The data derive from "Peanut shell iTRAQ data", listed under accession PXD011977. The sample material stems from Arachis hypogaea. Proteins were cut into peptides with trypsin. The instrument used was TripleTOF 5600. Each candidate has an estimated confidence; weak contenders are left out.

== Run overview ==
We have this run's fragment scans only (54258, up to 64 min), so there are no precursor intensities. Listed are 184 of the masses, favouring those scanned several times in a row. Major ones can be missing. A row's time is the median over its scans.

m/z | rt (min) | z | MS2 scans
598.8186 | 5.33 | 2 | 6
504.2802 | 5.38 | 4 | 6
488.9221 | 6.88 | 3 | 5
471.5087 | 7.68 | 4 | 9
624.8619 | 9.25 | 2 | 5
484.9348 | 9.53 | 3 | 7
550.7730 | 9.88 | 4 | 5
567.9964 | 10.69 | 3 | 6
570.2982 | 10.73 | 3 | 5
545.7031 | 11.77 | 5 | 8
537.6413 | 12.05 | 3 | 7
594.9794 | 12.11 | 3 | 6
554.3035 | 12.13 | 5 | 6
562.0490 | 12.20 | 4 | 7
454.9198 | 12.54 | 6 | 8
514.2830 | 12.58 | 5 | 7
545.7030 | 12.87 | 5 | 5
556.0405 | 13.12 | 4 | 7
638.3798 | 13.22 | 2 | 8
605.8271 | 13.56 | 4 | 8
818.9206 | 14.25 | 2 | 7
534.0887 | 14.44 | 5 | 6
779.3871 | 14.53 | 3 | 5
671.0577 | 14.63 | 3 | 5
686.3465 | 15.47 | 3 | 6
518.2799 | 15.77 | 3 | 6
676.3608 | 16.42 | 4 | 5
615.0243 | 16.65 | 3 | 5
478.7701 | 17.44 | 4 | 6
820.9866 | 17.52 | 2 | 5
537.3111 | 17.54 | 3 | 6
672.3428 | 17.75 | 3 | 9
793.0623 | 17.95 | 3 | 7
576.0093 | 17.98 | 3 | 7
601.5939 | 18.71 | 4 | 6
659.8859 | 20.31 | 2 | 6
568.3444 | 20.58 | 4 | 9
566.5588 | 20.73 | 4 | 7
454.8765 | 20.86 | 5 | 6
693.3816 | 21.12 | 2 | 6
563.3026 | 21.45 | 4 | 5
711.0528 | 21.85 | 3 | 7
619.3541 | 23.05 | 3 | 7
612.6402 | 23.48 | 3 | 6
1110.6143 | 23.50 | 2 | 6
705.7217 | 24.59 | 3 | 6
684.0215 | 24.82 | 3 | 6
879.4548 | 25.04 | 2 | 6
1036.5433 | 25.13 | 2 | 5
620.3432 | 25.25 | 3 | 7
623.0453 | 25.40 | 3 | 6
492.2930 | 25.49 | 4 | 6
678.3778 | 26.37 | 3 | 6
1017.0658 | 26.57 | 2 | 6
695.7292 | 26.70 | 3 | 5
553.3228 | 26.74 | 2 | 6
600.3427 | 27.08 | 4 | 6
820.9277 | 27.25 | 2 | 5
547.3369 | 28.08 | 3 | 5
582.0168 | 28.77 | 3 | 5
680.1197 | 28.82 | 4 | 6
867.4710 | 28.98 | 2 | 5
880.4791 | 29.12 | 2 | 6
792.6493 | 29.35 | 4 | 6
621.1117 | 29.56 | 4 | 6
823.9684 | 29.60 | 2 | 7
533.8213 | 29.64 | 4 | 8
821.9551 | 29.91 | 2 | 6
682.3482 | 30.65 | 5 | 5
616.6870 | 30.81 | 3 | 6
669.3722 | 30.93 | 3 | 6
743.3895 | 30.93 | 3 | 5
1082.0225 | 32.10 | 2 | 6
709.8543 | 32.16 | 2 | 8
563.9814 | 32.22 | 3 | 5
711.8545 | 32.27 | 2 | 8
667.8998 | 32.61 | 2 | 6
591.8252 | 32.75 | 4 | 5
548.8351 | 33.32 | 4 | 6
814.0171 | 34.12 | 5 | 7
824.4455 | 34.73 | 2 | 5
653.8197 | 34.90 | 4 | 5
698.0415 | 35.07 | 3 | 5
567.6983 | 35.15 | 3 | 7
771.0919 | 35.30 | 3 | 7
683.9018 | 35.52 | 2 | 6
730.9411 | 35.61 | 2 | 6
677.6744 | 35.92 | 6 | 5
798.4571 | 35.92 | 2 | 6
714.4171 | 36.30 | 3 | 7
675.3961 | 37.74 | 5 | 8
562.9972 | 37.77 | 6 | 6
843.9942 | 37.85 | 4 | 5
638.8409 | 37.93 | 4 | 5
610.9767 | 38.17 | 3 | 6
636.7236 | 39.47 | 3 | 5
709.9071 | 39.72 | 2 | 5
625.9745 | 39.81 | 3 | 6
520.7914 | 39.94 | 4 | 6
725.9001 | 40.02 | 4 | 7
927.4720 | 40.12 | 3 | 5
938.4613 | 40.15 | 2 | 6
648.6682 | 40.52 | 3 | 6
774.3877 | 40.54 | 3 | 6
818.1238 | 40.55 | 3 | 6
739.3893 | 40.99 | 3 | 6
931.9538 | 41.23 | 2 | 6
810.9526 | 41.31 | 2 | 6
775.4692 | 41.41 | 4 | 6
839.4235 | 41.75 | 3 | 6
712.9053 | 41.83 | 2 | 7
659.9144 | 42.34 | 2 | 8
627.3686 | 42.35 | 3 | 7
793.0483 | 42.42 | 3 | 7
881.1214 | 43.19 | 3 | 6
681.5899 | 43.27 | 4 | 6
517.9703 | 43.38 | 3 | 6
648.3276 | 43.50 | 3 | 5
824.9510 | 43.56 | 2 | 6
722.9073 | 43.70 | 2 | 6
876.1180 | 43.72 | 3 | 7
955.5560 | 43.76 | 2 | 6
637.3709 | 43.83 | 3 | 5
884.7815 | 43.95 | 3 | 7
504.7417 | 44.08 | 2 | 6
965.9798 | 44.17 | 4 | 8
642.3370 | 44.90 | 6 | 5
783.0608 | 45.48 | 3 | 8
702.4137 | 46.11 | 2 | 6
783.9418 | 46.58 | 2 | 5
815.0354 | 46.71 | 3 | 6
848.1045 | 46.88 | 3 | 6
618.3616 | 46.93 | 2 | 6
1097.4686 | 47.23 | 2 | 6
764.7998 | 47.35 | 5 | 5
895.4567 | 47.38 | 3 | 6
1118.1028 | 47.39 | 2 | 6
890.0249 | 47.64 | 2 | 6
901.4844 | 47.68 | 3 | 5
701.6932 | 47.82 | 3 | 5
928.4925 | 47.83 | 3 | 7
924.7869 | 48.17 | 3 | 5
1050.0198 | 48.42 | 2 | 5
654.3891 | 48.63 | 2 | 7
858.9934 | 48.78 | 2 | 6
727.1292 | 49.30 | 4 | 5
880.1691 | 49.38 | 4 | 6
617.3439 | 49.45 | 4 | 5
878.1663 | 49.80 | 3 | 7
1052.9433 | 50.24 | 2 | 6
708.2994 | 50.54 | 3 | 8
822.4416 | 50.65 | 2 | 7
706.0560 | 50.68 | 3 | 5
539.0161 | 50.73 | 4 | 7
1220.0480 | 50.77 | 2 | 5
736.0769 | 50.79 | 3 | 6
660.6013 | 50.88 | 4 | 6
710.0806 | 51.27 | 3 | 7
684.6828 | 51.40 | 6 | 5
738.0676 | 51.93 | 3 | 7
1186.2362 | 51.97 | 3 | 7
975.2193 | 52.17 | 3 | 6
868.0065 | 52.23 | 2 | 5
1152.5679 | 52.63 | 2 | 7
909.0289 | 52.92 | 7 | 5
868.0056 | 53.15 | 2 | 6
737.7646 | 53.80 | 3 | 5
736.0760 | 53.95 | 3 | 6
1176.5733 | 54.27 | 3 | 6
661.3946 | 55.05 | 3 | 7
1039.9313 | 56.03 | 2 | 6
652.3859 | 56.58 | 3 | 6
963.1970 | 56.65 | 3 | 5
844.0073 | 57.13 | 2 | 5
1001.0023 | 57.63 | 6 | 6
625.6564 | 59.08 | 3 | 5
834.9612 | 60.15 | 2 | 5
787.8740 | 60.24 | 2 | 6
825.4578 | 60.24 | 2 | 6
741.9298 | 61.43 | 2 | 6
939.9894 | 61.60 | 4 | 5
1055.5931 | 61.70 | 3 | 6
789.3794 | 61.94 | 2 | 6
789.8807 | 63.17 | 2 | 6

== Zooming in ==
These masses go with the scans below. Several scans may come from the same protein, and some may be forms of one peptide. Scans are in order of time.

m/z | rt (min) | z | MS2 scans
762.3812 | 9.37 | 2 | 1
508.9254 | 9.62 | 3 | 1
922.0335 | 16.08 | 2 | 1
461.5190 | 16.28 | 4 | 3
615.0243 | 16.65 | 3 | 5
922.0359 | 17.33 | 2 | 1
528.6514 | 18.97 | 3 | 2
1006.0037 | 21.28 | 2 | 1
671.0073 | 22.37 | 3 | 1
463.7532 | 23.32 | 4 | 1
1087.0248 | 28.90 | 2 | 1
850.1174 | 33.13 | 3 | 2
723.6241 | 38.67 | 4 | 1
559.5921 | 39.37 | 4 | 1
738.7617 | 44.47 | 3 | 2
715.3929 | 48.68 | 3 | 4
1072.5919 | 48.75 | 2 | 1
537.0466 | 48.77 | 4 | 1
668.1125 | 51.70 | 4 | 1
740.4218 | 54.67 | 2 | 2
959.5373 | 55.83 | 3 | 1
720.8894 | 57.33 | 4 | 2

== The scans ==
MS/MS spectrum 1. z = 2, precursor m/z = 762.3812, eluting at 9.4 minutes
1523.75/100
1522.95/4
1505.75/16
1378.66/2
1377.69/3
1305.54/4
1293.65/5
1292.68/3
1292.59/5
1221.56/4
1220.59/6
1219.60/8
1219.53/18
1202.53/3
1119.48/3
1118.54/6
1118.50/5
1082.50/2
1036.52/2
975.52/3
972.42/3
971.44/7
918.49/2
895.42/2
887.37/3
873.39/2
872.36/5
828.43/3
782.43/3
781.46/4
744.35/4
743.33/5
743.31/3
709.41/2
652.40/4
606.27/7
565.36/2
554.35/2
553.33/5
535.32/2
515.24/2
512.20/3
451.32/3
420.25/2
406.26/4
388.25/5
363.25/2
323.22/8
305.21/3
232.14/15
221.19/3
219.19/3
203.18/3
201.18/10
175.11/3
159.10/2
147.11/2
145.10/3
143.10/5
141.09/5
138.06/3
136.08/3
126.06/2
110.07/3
Annotated peaks:
232.14	y2 +GR
606.27	y6
743.33	y7 +H
872.36	y8 +E
971.44	y9 +V
1118.50	y10 +F
406.26	b1 +(itraq8)-T
553.33	b2 +F
652.40	b3 +V
918.49	b5 +EH
975.52	b6 +G
535.32	b2-H2O
110.07	immonium H
Rank 1: (itraq8)-TFVEHGMADGR (near certain)
Protein: monodehydroascorbate reductase (NADH) (Ahy_B03g064228, A0A444ZZ66)

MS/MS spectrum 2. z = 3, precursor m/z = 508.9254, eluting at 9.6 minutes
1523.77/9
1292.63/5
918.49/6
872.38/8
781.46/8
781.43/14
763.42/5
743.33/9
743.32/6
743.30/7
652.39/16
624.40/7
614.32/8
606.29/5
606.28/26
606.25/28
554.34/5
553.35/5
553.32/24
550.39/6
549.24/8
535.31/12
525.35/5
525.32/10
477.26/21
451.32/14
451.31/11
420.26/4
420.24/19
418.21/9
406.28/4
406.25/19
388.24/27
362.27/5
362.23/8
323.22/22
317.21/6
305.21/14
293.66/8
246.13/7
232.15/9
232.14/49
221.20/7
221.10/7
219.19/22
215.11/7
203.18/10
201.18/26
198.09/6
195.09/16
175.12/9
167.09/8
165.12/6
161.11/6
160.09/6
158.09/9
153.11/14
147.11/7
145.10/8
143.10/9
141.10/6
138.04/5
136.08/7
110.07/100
Annotated peaks:
175.12	y1 +R
232.14	y2 +G
418.21	y4 +AD
549.24	y5 +M
606.28	y6 +G
743.33	y7 +H
872.38	y8 +E
406.25	b1 +(itraq8)-T
553.32	b2 +F
652.39	b3 +V
781.43	b4 +E
918.49	b5 +H
1292.63	b9
158.09	y1-NH3
215.11	y2-NH3
535.31	b2-H2O
763.42	b4-H2O
525.32	a2
624.40	a3
167.09	internal HG-CO
195.09	internal HG
110.07	immonium H
305.21	whole tag
Rank 1: (itraq8)-TFVEHGMADGR via the M+1 peak (near certain)
Protein: monodehydroascorbate reductase (NADH) (Ahy_B03g064228, A0A444ZZ66)

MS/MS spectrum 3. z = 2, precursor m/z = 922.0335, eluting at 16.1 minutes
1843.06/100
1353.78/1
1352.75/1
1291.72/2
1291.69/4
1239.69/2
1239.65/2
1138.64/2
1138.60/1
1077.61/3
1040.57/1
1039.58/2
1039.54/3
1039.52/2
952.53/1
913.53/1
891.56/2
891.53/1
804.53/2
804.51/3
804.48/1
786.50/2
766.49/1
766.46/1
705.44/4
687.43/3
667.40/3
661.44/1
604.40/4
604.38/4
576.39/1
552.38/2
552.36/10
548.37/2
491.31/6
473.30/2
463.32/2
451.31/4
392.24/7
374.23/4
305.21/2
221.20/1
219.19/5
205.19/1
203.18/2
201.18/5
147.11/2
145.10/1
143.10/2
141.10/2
Annotated peaks:
451.31	y1 +K(itraq8)
552.36	y2 +T
667.40	y3 +D
766.46	y4 +V
952.53	y6 +GE
1039.54	y7 +S
1138.64	y8 +V
1239.69	y9 +T
1352.75	y10 +L
392.24	b1 +(itraq8)-S
491.31	b2 +V
604.40	b3 +L
705.44	b4 +T
804.51	b5 +V
1077.61	b8 +SGE
1291.69	b10 +VD
473.30	b2-H2O
687.43	b4-H2O
786.50	b5-H2O
463.32	a2
576.39	a3
913.53	prec-NH3^2
1843.06	prec
305.21	whole tag
Rank 1: (itraq8)-SVLTVSGEVDTK(itraq8) (near certain)
Protein: Mitochondrial outer membrane protein porin (Ahy_Scaffold1g106999, A0A444WU52)

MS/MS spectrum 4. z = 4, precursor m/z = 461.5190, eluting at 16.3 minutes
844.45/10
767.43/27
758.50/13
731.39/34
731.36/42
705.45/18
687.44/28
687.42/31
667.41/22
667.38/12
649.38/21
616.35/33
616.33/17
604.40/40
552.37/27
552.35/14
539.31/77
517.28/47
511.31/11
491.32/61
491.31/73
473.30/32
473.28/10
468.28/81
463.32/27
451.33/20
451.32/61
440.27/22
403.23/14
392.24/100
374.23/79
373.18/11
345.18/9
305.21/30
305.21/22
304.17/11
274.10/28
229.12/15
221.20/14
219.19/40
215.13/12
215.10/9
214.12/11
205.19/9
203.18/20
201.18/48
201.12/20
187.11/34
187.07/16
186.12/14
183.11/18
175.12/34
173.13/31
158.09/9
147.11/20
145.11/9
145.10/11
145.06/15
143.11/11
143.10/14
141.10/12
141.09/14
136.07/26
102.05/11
The same neutral mass as scan 3, at another charge and at about the same time. Recurring here: that scan's b1, b2, b3, b4, y1, y2 and y3.
Annotated peaks:
451.32	y1 +K(itraq8)
552.37	y2 +T
667.41	y3 +D
392.24	b1 +(itraq8)-S
491.31	b2 +V
604.40	b3 +L
705.45	b4 +T
649.38	y3-H2O
473.30	b2-H2O
687.44	b4-H2O
463.32	a2
274.10	internal SGE
345.18	internal TVSG
102.05	immonium E
305.21	whole tag
Rank 1: (itraq8)-SVLTVSGEVDTK(itraq8) (near certain)
Protein: Mitochondrial outer membrane protein porin (Ahy_Scaffold1g106999, A0A444WU52)

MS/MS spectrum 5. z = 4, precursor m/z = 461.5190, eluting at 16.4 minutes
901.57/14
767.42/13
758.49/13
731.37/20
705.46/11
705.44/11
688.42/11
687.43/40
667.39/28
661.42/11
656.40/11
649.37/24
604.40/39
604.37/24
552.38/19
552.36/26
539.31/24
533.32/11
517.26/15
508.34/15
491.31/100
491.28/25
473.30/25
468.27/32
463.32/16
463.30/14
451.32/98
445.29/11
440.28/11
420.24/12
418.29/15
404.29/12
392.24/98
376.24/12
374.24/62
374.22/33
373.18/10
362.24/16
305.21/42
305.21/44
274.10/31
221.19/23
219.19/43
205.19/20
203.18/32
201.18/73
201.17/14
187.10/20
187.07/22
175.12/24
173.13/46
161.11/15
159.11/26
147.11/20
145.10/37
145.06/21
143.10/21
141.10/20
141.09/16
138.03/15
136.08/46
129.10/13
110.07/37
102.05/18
The same precursor as scan 4 and at about the same time. Shared peaks include that scan's b1, b2, b3, b4, y1, y2 and y3.
Annotated peaks:
451.32	y1 +K(itraq8)
552.36	y2 +T
667.39	y3 +D
392.24	b1 +(itraq8)-S
491.31	b2 +V
604.40	b3 +L
705.44	b4 +T
649.37	y3-H2O
473.30	b2-H2O
687.43	b4-H2O
463.32	a2
274.10	internal SGE
102.05	immonium E
Rank 1: (itraq8)-SVLTVSGEVDTK(itraq8) (near certain)
Protein: Mitochondrial outer membrane protein porin (Ahy_Scaffold1g106999, A0A444WU52)

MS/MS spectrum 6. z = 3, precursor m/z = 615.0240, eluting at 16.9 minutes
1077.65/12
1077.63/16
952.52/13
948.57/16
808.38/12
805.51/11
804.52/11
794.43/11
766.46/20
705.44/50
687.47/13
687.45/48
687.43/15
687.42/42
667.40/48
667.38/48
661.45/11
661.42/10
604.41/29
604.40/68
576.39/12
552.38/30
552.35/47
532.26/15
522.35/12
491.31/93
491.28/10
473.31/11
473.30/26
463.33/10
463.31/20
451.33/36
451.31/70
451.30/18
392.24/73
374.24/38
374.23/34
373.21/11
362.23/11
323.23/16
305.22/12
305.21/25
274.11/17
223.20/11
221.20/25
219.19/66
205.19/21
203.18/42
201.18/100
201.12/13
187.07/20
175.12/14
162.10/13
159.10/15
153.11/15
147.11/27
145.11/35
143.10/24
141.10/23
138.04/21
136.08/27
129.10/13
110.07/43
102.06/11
Same neutral mass as scan 3, at another charge. Recurring here: that scan's b3, b4, b5, b8, y1, y3, y4 and y6.
Annotated peaks:
451.31	y1 +K(itraq8)
667.40	y3 +DT
766.46	y4 +V
952.52	y6 +GE
392.24	b1 +(itraq8)-S
491.31	b2 +V
604.40	b3 +L
705.44	b4 +T
804.52	b5 +V
948.57	b7 +SG
1077.63	b8 +E
473.30	b2-H2O
687.43	b4-H2O
463.31	a2
102.06	immonium E
Rank 1: (itraq8)-SVLTVSGEVDTK(itraq8) (near certain)
Protein: Mitochondrial outer membrane protein porin (Ahy_Scaffold1g106999, A0A444WU52)

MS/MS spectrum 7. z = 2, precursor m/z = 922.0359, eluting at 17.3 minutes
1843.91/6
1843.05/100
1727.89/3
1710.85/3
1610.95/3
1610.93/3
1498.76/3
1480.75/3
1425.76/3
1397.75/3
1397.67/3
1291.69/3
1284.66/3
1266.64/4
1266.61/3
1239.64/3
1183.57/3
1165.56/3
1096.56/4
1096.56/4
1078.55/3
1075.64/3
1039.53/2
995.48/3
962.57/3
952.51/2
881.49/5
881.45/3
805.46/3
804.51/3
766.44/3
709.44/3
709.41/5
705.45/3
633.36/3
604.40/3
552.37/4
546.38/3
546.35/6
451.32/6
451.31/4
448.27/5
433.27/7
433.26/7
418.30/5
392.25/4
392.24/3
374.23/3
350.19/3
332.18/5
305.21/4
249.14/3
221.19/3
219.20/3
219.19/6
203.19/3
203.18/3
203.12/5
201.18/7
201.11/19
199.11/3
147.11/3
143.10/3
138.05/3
The same precursor as scan 3. The peaks in common include that scan's b1, b3, b4, b5, b10, y1 and y2.
Annotated peaks:
451.32	y1 +K(itraq8)
552.37	y2 +T
952.51	y6
392.25	b1 +(itraq8)-S
604.40	b3 +VL
705.45	b4 +T
804.51	b5 +V
1291.69	b10
Rank 1: (itraq8)-SVLTVSGEVDTK(itraq8) (very likely)
Protein: Mitochondrial outer membrane protein porin (Ahy_Scaffold1g106999, A0A444WU52)

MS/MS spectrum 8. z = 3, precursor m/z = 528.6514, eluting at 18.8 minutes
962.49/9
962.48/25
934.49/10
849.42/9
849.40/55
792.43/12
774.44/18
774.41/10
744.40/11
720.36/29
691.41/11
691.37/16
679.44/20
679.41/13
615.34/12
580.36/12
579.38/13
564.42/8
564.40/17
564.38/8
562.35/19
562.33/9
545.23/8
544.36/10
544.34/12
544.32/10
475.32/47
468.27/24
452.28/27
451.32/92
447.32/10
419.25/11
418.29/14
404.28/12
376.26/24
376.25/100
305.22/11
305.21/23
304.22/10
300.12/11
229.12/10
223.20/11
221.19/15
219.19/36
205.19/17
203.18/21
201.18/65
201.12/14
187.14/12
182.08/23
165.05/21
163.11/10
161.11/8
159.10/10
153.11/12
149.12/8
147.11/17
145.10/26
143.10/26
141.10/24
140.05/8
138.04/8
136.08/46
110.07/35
Annotated peaks:
451.32	y1 +K(itraq8)
564.40	y2 +L
679.44	y3 +D
376.25	b1 +(itraq8)-A
475.32	b2 +V
562.35	b3 +S
792.43	b5 +ET
544.34	b3-H2O
774.44	b5-H2O
447.32	a2
Rank 1: (itraq8)-AVSETLDLK(itraq8) (near certain)
Protein: Dynamin-type G domain-containing protein (Ahy_A03g012897, A0A445DUF4)

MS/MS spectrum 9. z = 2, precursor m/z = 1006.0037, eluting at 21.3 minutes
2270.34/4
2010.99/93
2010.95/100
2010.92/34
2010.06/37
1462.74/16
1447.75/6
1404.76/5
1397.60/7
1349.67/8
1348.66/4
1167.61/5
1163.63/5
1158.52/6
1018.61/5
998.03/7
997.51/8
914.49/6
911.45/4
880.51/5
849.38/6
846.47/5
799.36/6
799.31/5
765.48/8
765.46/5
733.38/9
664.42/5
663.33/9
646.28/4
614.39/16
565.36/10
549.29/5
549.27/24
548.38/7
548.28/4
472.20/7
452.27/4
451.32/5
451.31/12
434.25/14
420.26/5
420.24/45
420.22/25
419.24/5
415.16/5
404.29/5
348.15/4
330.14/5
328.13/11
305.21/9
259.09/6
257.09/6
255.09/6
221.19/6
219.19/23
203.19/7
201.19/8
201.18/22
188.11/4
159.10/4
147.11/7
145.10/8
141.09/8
Annotated peaks:
451.32	y1 +K(itraq8)
614.39	y2 +Y
914.49	y5 +NAD
1462.74	y9
434.25	b1 +(itraq8)-E
549.27	b2 +N(deam)
663.33	b3 +N
997.51	prec-NH3^2
Rank 1: (itraq8)-EN(deam)NWTFNADYK(itraq8) (likely)
Protein: Outer envelope pore protein (Ahy_A08g037776, A0A445BRU6), if the peptide is right

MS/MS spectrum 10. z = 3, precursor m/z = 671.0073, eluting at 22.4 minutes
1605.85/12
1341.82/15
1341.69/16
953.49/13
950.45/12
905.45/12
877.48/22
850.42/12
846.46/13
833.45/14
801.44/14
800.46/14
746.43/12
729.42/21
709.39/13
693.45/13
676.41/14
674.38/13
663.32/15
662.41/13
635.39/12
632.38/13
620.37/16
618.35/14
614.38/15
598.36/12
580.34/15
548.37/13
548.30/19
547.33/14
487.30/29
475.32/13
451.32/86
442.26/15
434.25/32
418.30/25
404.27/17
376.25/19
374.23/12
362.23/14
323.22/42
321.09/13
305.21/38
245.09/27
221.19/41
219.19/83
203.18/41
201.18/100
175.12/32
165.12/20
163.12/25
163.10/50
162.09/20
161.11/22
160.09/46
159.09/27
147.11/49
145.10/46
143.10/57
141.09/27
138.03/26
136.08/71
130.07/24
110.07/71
Annotated peaks:
451.32	y1 +K(itraq8)
614.38	y2 +Y
729.42	y3 +D
800.46	y4 +A
434.25	b1 +(itraq8)-E
548.30	b2 +N
663.32	b3 +N(deam)
950.45	b5 +WT
136.08	immonium Y
159.09	immonium W
Rank 1: (itraq8)-ENN(deam)WTFNADYK(itraq8) (very likely)
Protein: Outer envelope pore protein (Ahy_A08g037776, A0A445BRU6)

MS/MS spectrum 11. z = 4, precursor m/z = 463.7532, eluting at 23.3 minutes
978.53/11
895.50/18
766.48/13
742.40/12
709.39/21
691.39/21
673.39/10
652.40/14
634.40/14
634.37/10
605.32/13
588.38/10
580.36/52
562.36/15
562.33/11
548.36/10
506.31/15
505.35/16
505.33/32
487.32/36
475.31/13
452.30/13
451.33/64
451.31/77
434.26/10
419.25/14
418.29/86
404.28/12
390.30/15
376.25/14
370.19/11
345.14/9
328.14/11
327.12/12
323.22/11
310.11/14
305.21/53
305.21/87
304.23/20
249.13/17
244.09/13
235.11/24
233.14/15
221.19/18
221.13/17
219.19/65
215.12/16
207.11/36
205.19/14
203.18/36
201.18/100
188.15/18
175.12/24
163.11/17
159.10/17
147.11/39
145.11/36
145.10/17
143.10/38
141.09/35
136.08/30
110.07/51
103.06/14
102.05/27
Annotated peaks:
451.33	y1 +K(itraq8)
580.36	y2 +E
709.39	y3 +E
418.29	b1 +(itraq8)-I
505.33	b2 +S
652.40	b3 +F
691.39	y3-H2O
487.32	b2-H2O
978.53	b6-H2O
390.30	a1
102.05	immonium E
305.21	whole tag
Rank 1: (itraq8)-ISFNETFEEK(itraq8) (near certain)
Protein: CBBY-like protein (Ahy_A03g014005, A0A445DWP8)

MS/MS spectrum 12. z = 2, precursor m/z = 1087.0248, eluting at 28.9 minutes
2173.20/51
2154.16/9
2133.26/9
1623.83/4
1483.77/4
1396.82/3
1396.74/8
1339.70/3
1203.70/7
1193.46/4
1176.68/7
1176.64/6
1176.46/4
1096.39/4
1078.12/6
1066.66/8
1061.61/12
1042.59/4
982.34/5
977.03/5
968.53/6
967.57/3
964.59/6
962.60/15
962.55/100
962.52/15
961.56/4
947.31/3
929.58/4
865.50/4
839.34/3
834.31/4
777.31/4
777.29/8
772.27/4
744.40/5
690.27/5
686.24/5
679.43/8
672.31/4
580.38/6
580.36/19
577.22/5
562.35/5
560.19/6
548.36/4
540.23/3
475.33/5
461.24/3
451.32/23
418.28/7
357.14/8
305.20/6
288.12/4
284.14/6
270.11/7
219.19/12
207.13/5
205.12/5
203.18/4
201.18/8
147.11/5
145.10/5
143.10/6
Annotated peaks:
451.32	y1 +K(itraq8)
580.36	y2 +E
679.43	y3 +V
865.50	y4 +W
962.55	y5 +P
1061.61	y6 +V
1176.64	y7 +D
1339.70	y8 +Y
1396.74	y9 +G
1483.77	y10 +S
288.12	b3 +(ac)-ASS
690.27	b7
777.31	b8 +S
562.35	y2-H2O
270.11	b3-H2O
357.14	b4-H2O
1193.46	b12-H2O
Rank 1: (ac)-ASSSSNNSGYDVPWVEK(itraq8) (near certain)
Protein: AAA+ ATPase domain-containing protein (Ahy_A01g002334, A0A445EQV1)

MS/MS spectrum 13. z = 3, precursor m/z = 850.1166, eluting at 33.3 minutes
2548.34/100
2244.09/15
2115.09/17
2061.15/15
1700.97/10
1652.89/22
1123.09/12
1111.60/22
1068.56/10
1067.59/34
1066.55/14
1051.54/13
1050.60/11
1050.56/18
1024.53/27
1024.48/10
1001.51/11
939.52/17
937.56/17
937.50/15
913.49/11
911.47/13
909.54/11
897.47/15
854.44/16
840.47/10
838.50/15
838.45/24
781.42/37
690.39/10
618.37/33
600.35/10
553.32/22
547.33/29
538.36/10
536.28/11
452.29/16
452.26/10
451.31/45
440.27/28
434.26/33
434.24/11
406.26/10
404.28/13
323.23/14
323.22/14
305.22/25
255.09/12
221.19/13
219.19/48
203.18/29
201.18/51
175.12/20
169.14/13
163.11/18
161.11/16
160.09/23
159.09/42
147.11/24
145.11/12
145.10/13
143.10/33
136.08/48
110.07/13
Annotated peaks:
175.12	y1 +R
440.27	y4 +PPA
1067.59	y10
1652.89	y15
1001.51	y18^2 +AYD
2115.09	y19 +L
434.26	b1 +(itraq8)-E
547.33	b2 +L
618.37	b3 +A
1024.53	b6 +YDQ
854.44	y8-NH3
1050.56	y10-NH3
406.26	a1
2548.34	prec
136.08	immonium Y
159.09	immonium W
305.22	whole tag
Rank 1: (itraq8)-ELAYDQWASIPVSGMRPPAR (very likely)
Protein: Acyl-CoA-binding domain-containing protein (Ahy_B09g098559, A0A444XRI9)

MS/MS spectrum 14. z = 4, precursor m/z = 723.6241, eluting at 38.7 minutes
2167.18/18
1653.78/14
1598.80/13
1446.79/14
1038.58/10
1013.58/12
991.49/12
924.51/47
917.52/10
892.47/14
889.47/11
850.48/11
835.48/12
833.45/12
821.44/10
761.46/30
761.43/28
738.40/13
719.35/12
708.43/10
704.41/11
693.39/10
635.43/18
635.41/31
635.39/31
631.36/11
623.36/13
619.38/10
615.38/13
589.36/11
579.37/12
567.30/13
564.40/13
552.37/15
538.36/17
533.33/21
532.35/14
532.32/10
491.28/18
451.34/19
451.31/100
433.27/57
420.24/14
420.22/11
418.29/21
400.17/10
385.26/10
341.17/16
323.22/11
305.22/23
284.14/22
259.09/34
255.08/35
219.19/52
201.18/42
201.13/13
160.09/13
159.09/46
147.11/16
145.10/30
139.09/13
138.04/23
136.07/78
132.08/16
Annotated peaks: nothing assigned
Rank 1: unassigned

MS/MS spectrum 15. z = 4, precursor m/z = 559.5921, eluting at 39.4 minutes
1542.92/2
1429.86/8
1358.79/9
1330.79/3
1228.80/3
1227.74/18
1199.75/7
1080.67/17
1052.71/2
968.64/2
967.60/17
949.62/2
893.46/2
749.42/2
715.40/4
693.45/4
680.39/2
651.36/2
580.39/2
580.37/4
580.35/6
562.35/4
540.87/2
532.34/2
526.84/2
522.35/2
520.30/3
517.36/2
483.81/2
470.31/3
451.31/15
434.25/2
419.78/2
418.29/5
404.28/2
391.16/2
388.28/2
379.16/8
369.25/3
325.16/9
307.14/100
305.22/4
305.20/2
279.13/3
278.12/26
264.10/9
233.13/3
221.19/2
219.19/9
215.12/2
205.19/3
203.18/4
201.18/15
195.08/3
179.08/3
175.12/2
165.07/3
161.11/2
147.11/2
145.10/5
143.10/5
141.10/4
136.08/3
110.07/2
Annotated peaks:
451.31	y1 +K(itraq8)
580.37	y2 +E
693.45	y3 +I
369.25	b1^2 +(itraq8)-K(itraq8)
419.78	b2^2 +T
967.60	b3 +E
1080.67	b4 +L
1227.74	b5 +F
1358.79	b6 +M
1429.86	b7 +A
715.40	b7^2
1542.92	b8 +L
562.35	y2-H2O
532.34	b4-NH3^2
1199.75	a5
1330.79	a6
Rank 1: (itraq8)-K(itraq8)TELFMALIEK(itraq8) (near certain)
Protein: CBBY-like protein (Ahy_A03g014005, A0A445DWP8)

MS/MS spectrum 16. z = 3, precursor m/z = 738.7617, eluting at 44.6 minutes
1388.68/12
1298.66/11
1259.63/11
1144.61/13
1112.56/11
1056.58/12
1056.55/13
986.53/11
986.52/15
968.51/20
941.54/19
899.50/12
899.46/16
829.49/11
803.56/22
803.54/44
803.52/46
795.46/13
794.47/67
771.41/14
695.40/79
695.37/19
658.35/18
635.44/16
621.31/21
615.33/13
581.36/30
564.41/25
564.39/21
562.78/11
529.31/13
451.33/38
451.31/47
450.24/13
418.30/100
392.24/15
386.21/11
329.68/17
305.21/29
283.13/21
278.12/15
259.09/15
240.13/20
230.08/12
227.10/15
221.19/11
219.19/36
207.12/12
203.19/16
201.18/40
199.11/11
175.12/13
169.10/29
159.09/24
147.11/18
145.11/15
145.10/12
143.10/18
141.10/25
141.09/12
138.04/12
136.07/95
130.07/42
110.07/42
Annotated peaks:
451.33	y1 +K(itraq8)
564.41	y2 +L
635.44	y3 +A
803.52	y5 +PA
418.30	b1 +(itraq8)-I
581.36	b2 +Y
695.40	b3 +N
794.47	b4 +V
941.54	b5 +F
1056.58	b6 +D
1298.66	b8 +NQ
240.13	internal PAA
136.07	immonium Y
Rank 1: (itraq8)-IYNVFDNQLPAALK(itraq8) (near certain)
Protein: Dynamin-type G domain-containing protein (Ahy_A03g012897, A0A445DUF4)

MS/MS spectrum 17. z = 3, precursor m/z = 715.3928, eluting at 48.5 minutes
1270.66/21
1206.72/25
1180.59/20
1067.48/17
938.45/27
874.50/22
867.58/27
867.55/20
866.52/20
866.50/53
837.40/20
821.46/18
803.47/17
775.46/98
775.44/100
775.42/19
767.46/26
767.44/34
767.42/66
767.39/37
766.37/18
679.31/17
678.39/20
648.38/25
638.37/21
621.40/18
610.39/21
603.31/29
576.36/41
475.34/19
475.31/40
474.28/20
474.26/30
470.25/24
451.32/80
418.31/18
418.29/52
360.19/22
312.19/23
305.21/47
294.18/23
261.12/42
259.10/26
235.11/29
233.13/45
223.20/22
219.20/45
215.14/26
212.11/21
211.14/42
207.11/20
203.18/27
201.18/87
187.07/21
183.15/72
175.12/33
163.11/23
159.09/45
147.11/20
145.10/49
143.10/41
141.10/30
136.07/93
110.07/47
Annotated peaks:
175.12	y1 +R
678.39	y5
775.44	y6 +P
874.50	y7 +V
418.29	b1 +(itraq8)-L
475.31	b2 +G
638.37	b3 +Y
767.42	b4 +E
866.50	b5 +V
1270.66	b8 +FEQ
610.39	a3
136.07	immonium Y
Rank 1: (itraq8)-LGYEVFEQVPYVQLR (near certain)
Protein: Outer envelope pore protein (Ahy_A08g037776, A0A445BRU6)

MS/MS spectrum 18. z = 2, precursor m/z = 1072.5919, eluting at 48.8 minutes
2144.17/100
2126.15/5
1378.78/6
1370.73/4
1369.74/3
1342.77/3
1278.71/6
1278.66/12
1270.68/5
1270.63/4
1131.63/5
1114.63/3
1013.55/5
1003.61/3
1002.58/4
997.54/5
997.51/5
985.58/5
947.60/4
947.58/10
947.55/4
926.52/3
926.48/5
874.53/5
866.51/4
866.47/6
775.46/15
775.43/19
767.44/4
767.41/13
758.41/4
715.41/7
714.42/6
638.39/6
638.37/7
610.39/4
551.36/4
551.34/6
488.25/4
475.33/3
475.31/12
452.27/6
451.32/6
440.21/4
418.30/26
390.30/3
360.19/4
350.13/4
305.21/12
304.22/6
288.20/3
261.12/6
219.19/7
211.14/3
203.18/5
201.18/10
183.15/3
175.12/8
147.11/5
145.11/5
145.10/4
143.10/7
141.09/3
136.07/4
Same neutral mass as scan 17, in a different charge state and at about the same time. Shared peaks include that scan's b1, b2, b4, b5, b8, y1 and y6.
Annotated peaks:
175.12	y1 +R
288.20	y2 +L
775.43	y6
874.53	y7 +V
1002.58	y8 +Q
1131.63	y9 +E
1278.66	y10 +F
418.30	b1 +(itraq8)-L
475.31	b2 +G
638.39	b3 +Y
767.41	b4 +E
866.51	b5 +V
1013.55	b6 +F
1270.68	b8 +EQ
1369.74	b9 +V
758.41	y6-NH3
390.30	a1
610.39	a3
2144.17	prec
350.13	internal GYE
136.07	immonium Y
305.21	whole tag
Rank 1: (itraq8)-LGYEVFEQVPYVQLR (near certain)
Protein: Outer envelope pore protein (Ahy_A08g037776, A0A445BRU6)

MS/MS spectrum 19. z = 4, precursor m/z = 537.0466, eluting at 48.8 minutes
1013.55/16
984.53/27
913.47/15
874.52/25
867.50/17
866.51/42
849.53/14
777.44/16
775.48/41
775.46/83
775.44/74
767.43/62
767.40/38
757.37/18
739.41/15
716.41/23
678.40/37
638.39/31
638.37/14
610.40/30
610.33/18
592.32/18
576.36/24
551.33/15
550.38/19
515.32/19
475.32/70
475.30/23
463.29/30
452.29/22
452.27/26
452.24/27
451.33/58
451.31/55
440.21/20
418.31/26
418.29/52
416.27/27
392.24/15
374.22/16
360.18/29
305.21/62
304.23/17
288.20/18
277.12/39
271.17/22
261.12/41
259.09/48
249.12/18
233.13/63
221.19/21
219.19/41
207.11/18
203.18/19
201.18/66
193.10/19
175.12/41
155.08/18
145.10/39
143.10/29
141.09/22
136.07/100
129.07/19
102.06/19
Annotated peaks:
175.12	y1 +R
288.20	y2 +L
416.27	y3 +Q
678.40	y5 +YV
775.44	y6 +P
874.52	y7 +V
418.29	b1 +(itraq8)-L
475.32	b2 +G
638.39	b3 +Y
767.43	b4 +E
866.51	b5 +V
1013.55	b6 +F
271.17	y2-NH3
610.40	a3
102.06	immonium E
136.07	immonium Y
Rank 1: (itraq8)-LGYEVFEQVPYVQLR via the M+1 peak (very likely)
Protein: Outer envelope pore protein (Ahy_A08g037776, A0A445BRU6)

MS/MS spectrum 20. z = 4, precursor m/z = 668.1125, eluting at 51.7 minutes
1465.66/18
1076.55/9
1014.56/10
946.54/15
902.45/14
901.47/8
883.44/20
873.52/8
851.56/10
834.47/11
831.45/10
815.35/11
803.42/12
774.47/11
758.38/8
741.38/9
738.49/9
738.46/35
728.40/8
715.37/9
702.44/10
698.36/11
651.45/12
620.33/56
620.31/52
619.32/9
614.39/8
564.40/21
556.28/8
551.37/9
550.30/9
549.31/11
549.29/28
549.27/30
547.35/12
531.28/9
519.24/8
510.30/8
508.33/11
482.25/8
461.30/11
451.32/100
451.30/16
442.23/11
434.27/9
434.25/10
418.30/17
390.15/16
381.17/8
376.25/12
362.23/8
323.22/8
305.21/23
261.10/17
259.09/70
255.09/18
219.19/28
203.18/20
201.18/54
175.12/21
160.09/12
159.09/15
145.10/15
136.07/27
Annotated peaks:
451.32	y1 +K(itraq8)
564.40	y2 +L
651.45	y3 +S
738.46	y4 +S
851.56	y5 +L
434.25	b1 +(itraq8)-E
549.29	b2 +D
620.31	b3 +A
901.47	b6 +PPS
531.28	b2-H2O
883.44	b6-H2O
Rank 1: (itraq8)-EDAPPSLNSTNVFAALSSLK(itraq8) (very likely)
Protein: Uncharacterized protein (Ahy_A10g047953, A0A445B3X4)

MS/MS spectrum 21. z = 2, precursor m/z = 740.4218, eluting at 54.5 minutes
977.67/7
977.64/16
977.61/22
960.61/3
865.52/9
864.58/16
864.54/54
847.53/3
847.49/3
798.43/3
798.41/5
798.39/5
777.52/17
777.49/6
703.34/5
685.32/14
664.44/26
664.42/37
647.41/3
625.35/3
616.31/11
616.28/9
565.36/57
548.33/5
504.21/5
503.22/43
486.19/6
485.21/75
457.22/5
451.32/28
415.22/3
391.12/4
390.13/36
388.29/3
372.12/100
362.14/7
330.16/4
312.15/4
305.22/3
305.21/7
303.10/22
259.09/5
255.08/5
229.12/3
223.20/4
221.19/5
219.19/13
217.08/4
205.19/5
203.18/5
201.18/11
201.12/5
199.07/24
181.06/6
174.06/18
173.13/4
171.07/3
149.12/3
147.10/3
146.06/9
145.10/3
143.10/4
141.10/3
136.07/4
Annotated peaks:
451.32	y1 +K(itraq8)
565.36	y2 +N
664.42	y3 +V
777.52	y4 +L
864.54	y5 +S
977.64	y6 +I
174.06	b1 +(ac)-M
303.10	b2 +E
390.13	b3 +S
503.22	b4 +L
616.31	b5 +I
703.34	b6 +S
548.33	y2-NH3
647.41	y3-NH3
847.53	y5-NH3
960.61	y6-NH3
372.12	b3-H2O
485.21	b4-H2O
685.32	b6-H2O
798.41	b7-H2O
146.06	a1
362.14	a3
173.13	internal SL-CO
199.07	internal ES-H2O
201.12	internal SL
217.08	internal ES
Rank 1: (ac)-MESLISLVNK(itraq8) (near certain)
Protein: Dynamin-type G domain-containing protein (Ahy_A03g012897, A0A445DUF4)

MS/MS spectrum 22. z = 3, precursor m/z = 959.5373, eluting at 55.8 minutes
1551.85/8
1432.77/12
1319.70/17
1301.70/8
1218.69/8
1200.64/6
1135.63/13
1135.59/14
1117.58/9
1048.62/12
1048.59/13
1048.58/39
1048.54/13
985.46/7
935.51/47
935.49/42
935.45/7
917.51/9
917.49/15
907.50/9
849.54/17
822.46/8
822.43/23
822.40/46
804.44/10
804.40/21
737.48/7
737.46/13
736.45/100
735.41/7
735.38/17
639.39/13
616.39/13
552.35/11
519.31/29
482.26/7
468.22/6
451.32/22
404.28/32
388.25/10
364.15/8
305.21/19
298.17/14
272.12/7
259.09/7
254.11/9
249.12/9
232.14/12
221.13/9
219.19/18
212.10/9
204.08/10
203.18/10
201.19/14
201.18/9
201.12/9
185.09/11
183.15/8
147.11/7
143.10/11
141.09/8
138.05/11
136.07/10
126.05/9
Annotated peaks:
451.32	y1 +K(itraq8)
639.39	y3 +ST
736.45	y4 +P
849.54	y5 +I
404.28	b1 +(itraq8)-V
519.31	b2 +D
735.38	b4 +TD
822.43	b5 +S
935.51	b6 +I
1048.58	b7 +I
1135.63	b8 +S
1551.85	b12
804.40	b5-H2O
917.49	b6-H2O
1117.58	b8-H2O
1319.70	b10-H2O
1432.77	b11-H2O
907.50	a6
185.09	internal PS
201.12	internal SI
249.12	internal TF
298.17	internal IPS
364.15	internal FTD
Rank 1: (itraq8)-VDTDSIISTTLTFTDIIPSTK(itraq8) (near certain)
Protein: Mitochondrial outer membrane protein porin (Ahy_Scaffold1g106999, A0A444WU52)

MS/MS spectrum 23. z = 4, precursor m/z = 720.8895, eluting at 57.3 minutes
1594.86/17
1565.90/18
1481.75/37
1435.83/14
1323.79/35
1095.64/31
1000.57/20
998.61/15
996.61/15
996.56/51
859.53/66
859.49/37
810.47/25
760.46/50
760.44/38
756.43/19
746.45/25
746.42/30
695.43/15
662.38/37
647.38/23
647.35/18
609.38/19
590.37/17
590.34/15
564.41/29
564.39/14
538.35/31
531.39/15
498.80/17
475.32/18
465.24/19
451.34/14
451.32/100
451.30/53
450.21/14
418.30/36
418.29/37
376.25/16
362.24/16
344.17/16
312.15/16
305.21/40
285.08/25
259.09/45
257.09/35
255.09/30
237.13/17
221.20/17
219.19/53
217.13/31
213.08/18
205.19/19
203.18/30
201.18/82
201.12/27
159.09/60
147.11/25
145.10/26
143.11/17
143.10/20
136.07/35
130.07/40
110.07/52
Annotated peaks:
451.32	y1 +K(itraq8)
564.39	y2 +I
810.47	y4 +DM
418.30	b1 +(itraq8)-L
531.39	b2 +L
760.46	b4 +ND
859.53	b5 +V
996.56	b6 +H
498.80	b6^2
1095.64	b7 +V
1323.79	b9 +LD
662.38	b9^2
1565.90	b11 +LE
110.07	immonium H
159.09	immonium W
Rank 1: (itraq8)-LLNDVHVLDLESMTWDMIK(itraq8) (near certain)
Protein: Acyl-CoA-binding domain-containing protein (Ahy_B09g098559, A0A444XRI9)

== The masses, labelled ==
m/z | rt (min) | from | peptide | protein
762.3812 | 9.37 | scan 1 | (itraq8)-TFVEHGMADGR | monodehydroascorbate reductase (NADH) (A0A444ZZ66)
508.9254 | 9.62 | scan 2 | (itraq8)-TFVEHGMADGR via the M+1 peak | monodehydroascorbate reductase (NADH) (A0A444ZZ66)
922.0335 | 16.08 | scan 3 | (itraq8)-SVLTVSGEVDTK(itraq8) | Mitochondrial outer membrane protein porin (A0A444WU52)
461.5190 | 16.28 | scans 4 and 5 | (itraq8)-SVLTVSGEVDTK(itraq8) | Mitochondrial outer membrane protein porin (A0A444WU52)
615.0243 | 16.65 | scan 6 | (itraq8)-SVLTVSGEVDTK(itraq8) | Mitochondrial outer membrane protein porin (A0A444WU52)
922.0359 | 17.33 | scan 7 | (itraq8)-SVLTVSGEVDTK(itraq8) | Mitochondrial outer membrane protein porin (A0A444WU52)
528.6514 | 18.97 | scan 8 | (itraq8)-AVSETLDLK(itraq8) | Dynamin-type G domain-containing protein (A0A445DUF4)
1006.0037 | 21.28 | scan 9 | (itraq8)-EN(deam)NWTFNADYK(itraq8) (uncertain) | Outer envelope pore protein (A0A445BRU6), if the peptide is right
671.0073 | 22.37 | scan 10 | (itraq8)-ENN(deam)WTFNADYK(itraq8) | Outer envelope pore protein (A0A445BRU6)
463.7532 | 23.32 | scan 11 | (itraq8)-ISFNETFEEK(itraq8) | CBBY-like protein (A0A445DWP8)
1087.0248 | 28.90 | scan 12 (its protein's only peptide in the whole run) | (ac)-ASSSSNNSGYDVPWVEK(itraq8) | AAA+ ATPase domain-containing protein (A0A445EQV1) (rests on one peptide)
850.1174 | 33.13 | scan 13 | (itraq8)-ELAYDQWASIPVSGMRPPAR | Acyl-CoA-binding domain-containing protein (A0A444XRI9)
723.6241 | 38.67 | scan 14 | not assigned | -
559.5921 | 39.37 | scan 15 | (itraq8)-K(itraq8)TELFMALIEK(itraq8) | CBBY-like protein (A0A445DWP8)
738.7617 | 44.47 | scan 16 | (itraq8)-IYNVFDNQLPAALK(itraq8) | Dynamin-type G domain-containing protein (A0A445DUF4)
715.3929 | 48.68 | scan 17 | (itraq8)-LGYEVFEQVPYVQLR | Outer envelope pore protein (A0A445BRU6)
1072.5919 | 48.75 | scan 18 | (itraq8)-LGYEVFEQVPYVQLR | Outer envelope pore protein (A0A445BRU6)
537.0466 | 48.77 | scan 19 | (itraq8)-LGYEVFEQVPYVQLR via the M+1 peak | Outer envelope pore protein (A0A445BRU6)
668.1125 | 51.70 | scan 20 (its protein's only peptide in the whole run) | (itraq8)-EDAPPSLNSTNVFAALSSLK(itraq8) | Uncharacterized protein (A0A445B3X4) (rests on one peptide)
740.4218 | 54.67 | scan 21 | (ac)-MESLISLVNK(itraq8) | Dynamin-type G domain-containing protein (A0A445DUF4)
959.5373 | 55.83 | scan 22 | (itraq8)-VDTDSIISTTLTFTDIIPSTK(itraq8) | Mitochondrial outer membrane protein porin (A0A444WU52)
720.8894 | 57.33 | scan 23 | (itraq8)-LLNDVHVLDLESMTWDMIK(itraq8) | Acyl-CoA-binding domain-containing protein (A0A444XRI9)

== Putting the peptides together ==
- Scans 3, 4, 5, 6, 7 and 22: 2 peptides of Mitochondrial outer membrane protein porin (Ahy_Scaffold1g106999, A0A444WU52). These scans cover residues 71-91 and 249-260 of its 276 residues.
- Scans 8, 16 and 21: 3 peptides of Dynamin-type G domain-containing protein (Ahy_A03g012897, A0A445DUF4). These scans cover residues 1-10, 360-373 and 440-448 of its 627 residues.
- Scans 10, 17, 18 and 19: 2 peptides of Outer envelope pore protein (Ahy_A08g037776, A0A445BRU6). These scans cover residues 133-158 of its 167 residues. Scan 9 may belong here too.
- Scans 11 and 15: 2 peptides of CBBY-like protein (Ahy_A03g014005, A0A445DWP8). These scans cover residues 104-113 and 168-178 of its 326 residues.
- Scans 13 and 23: 2 peptides of Acyl-CoA-binding domain-containing protein (Ahy_B09g098559, A0A444XRI9). These scans cover residues 9-28 and 164-182 of its 506 residues.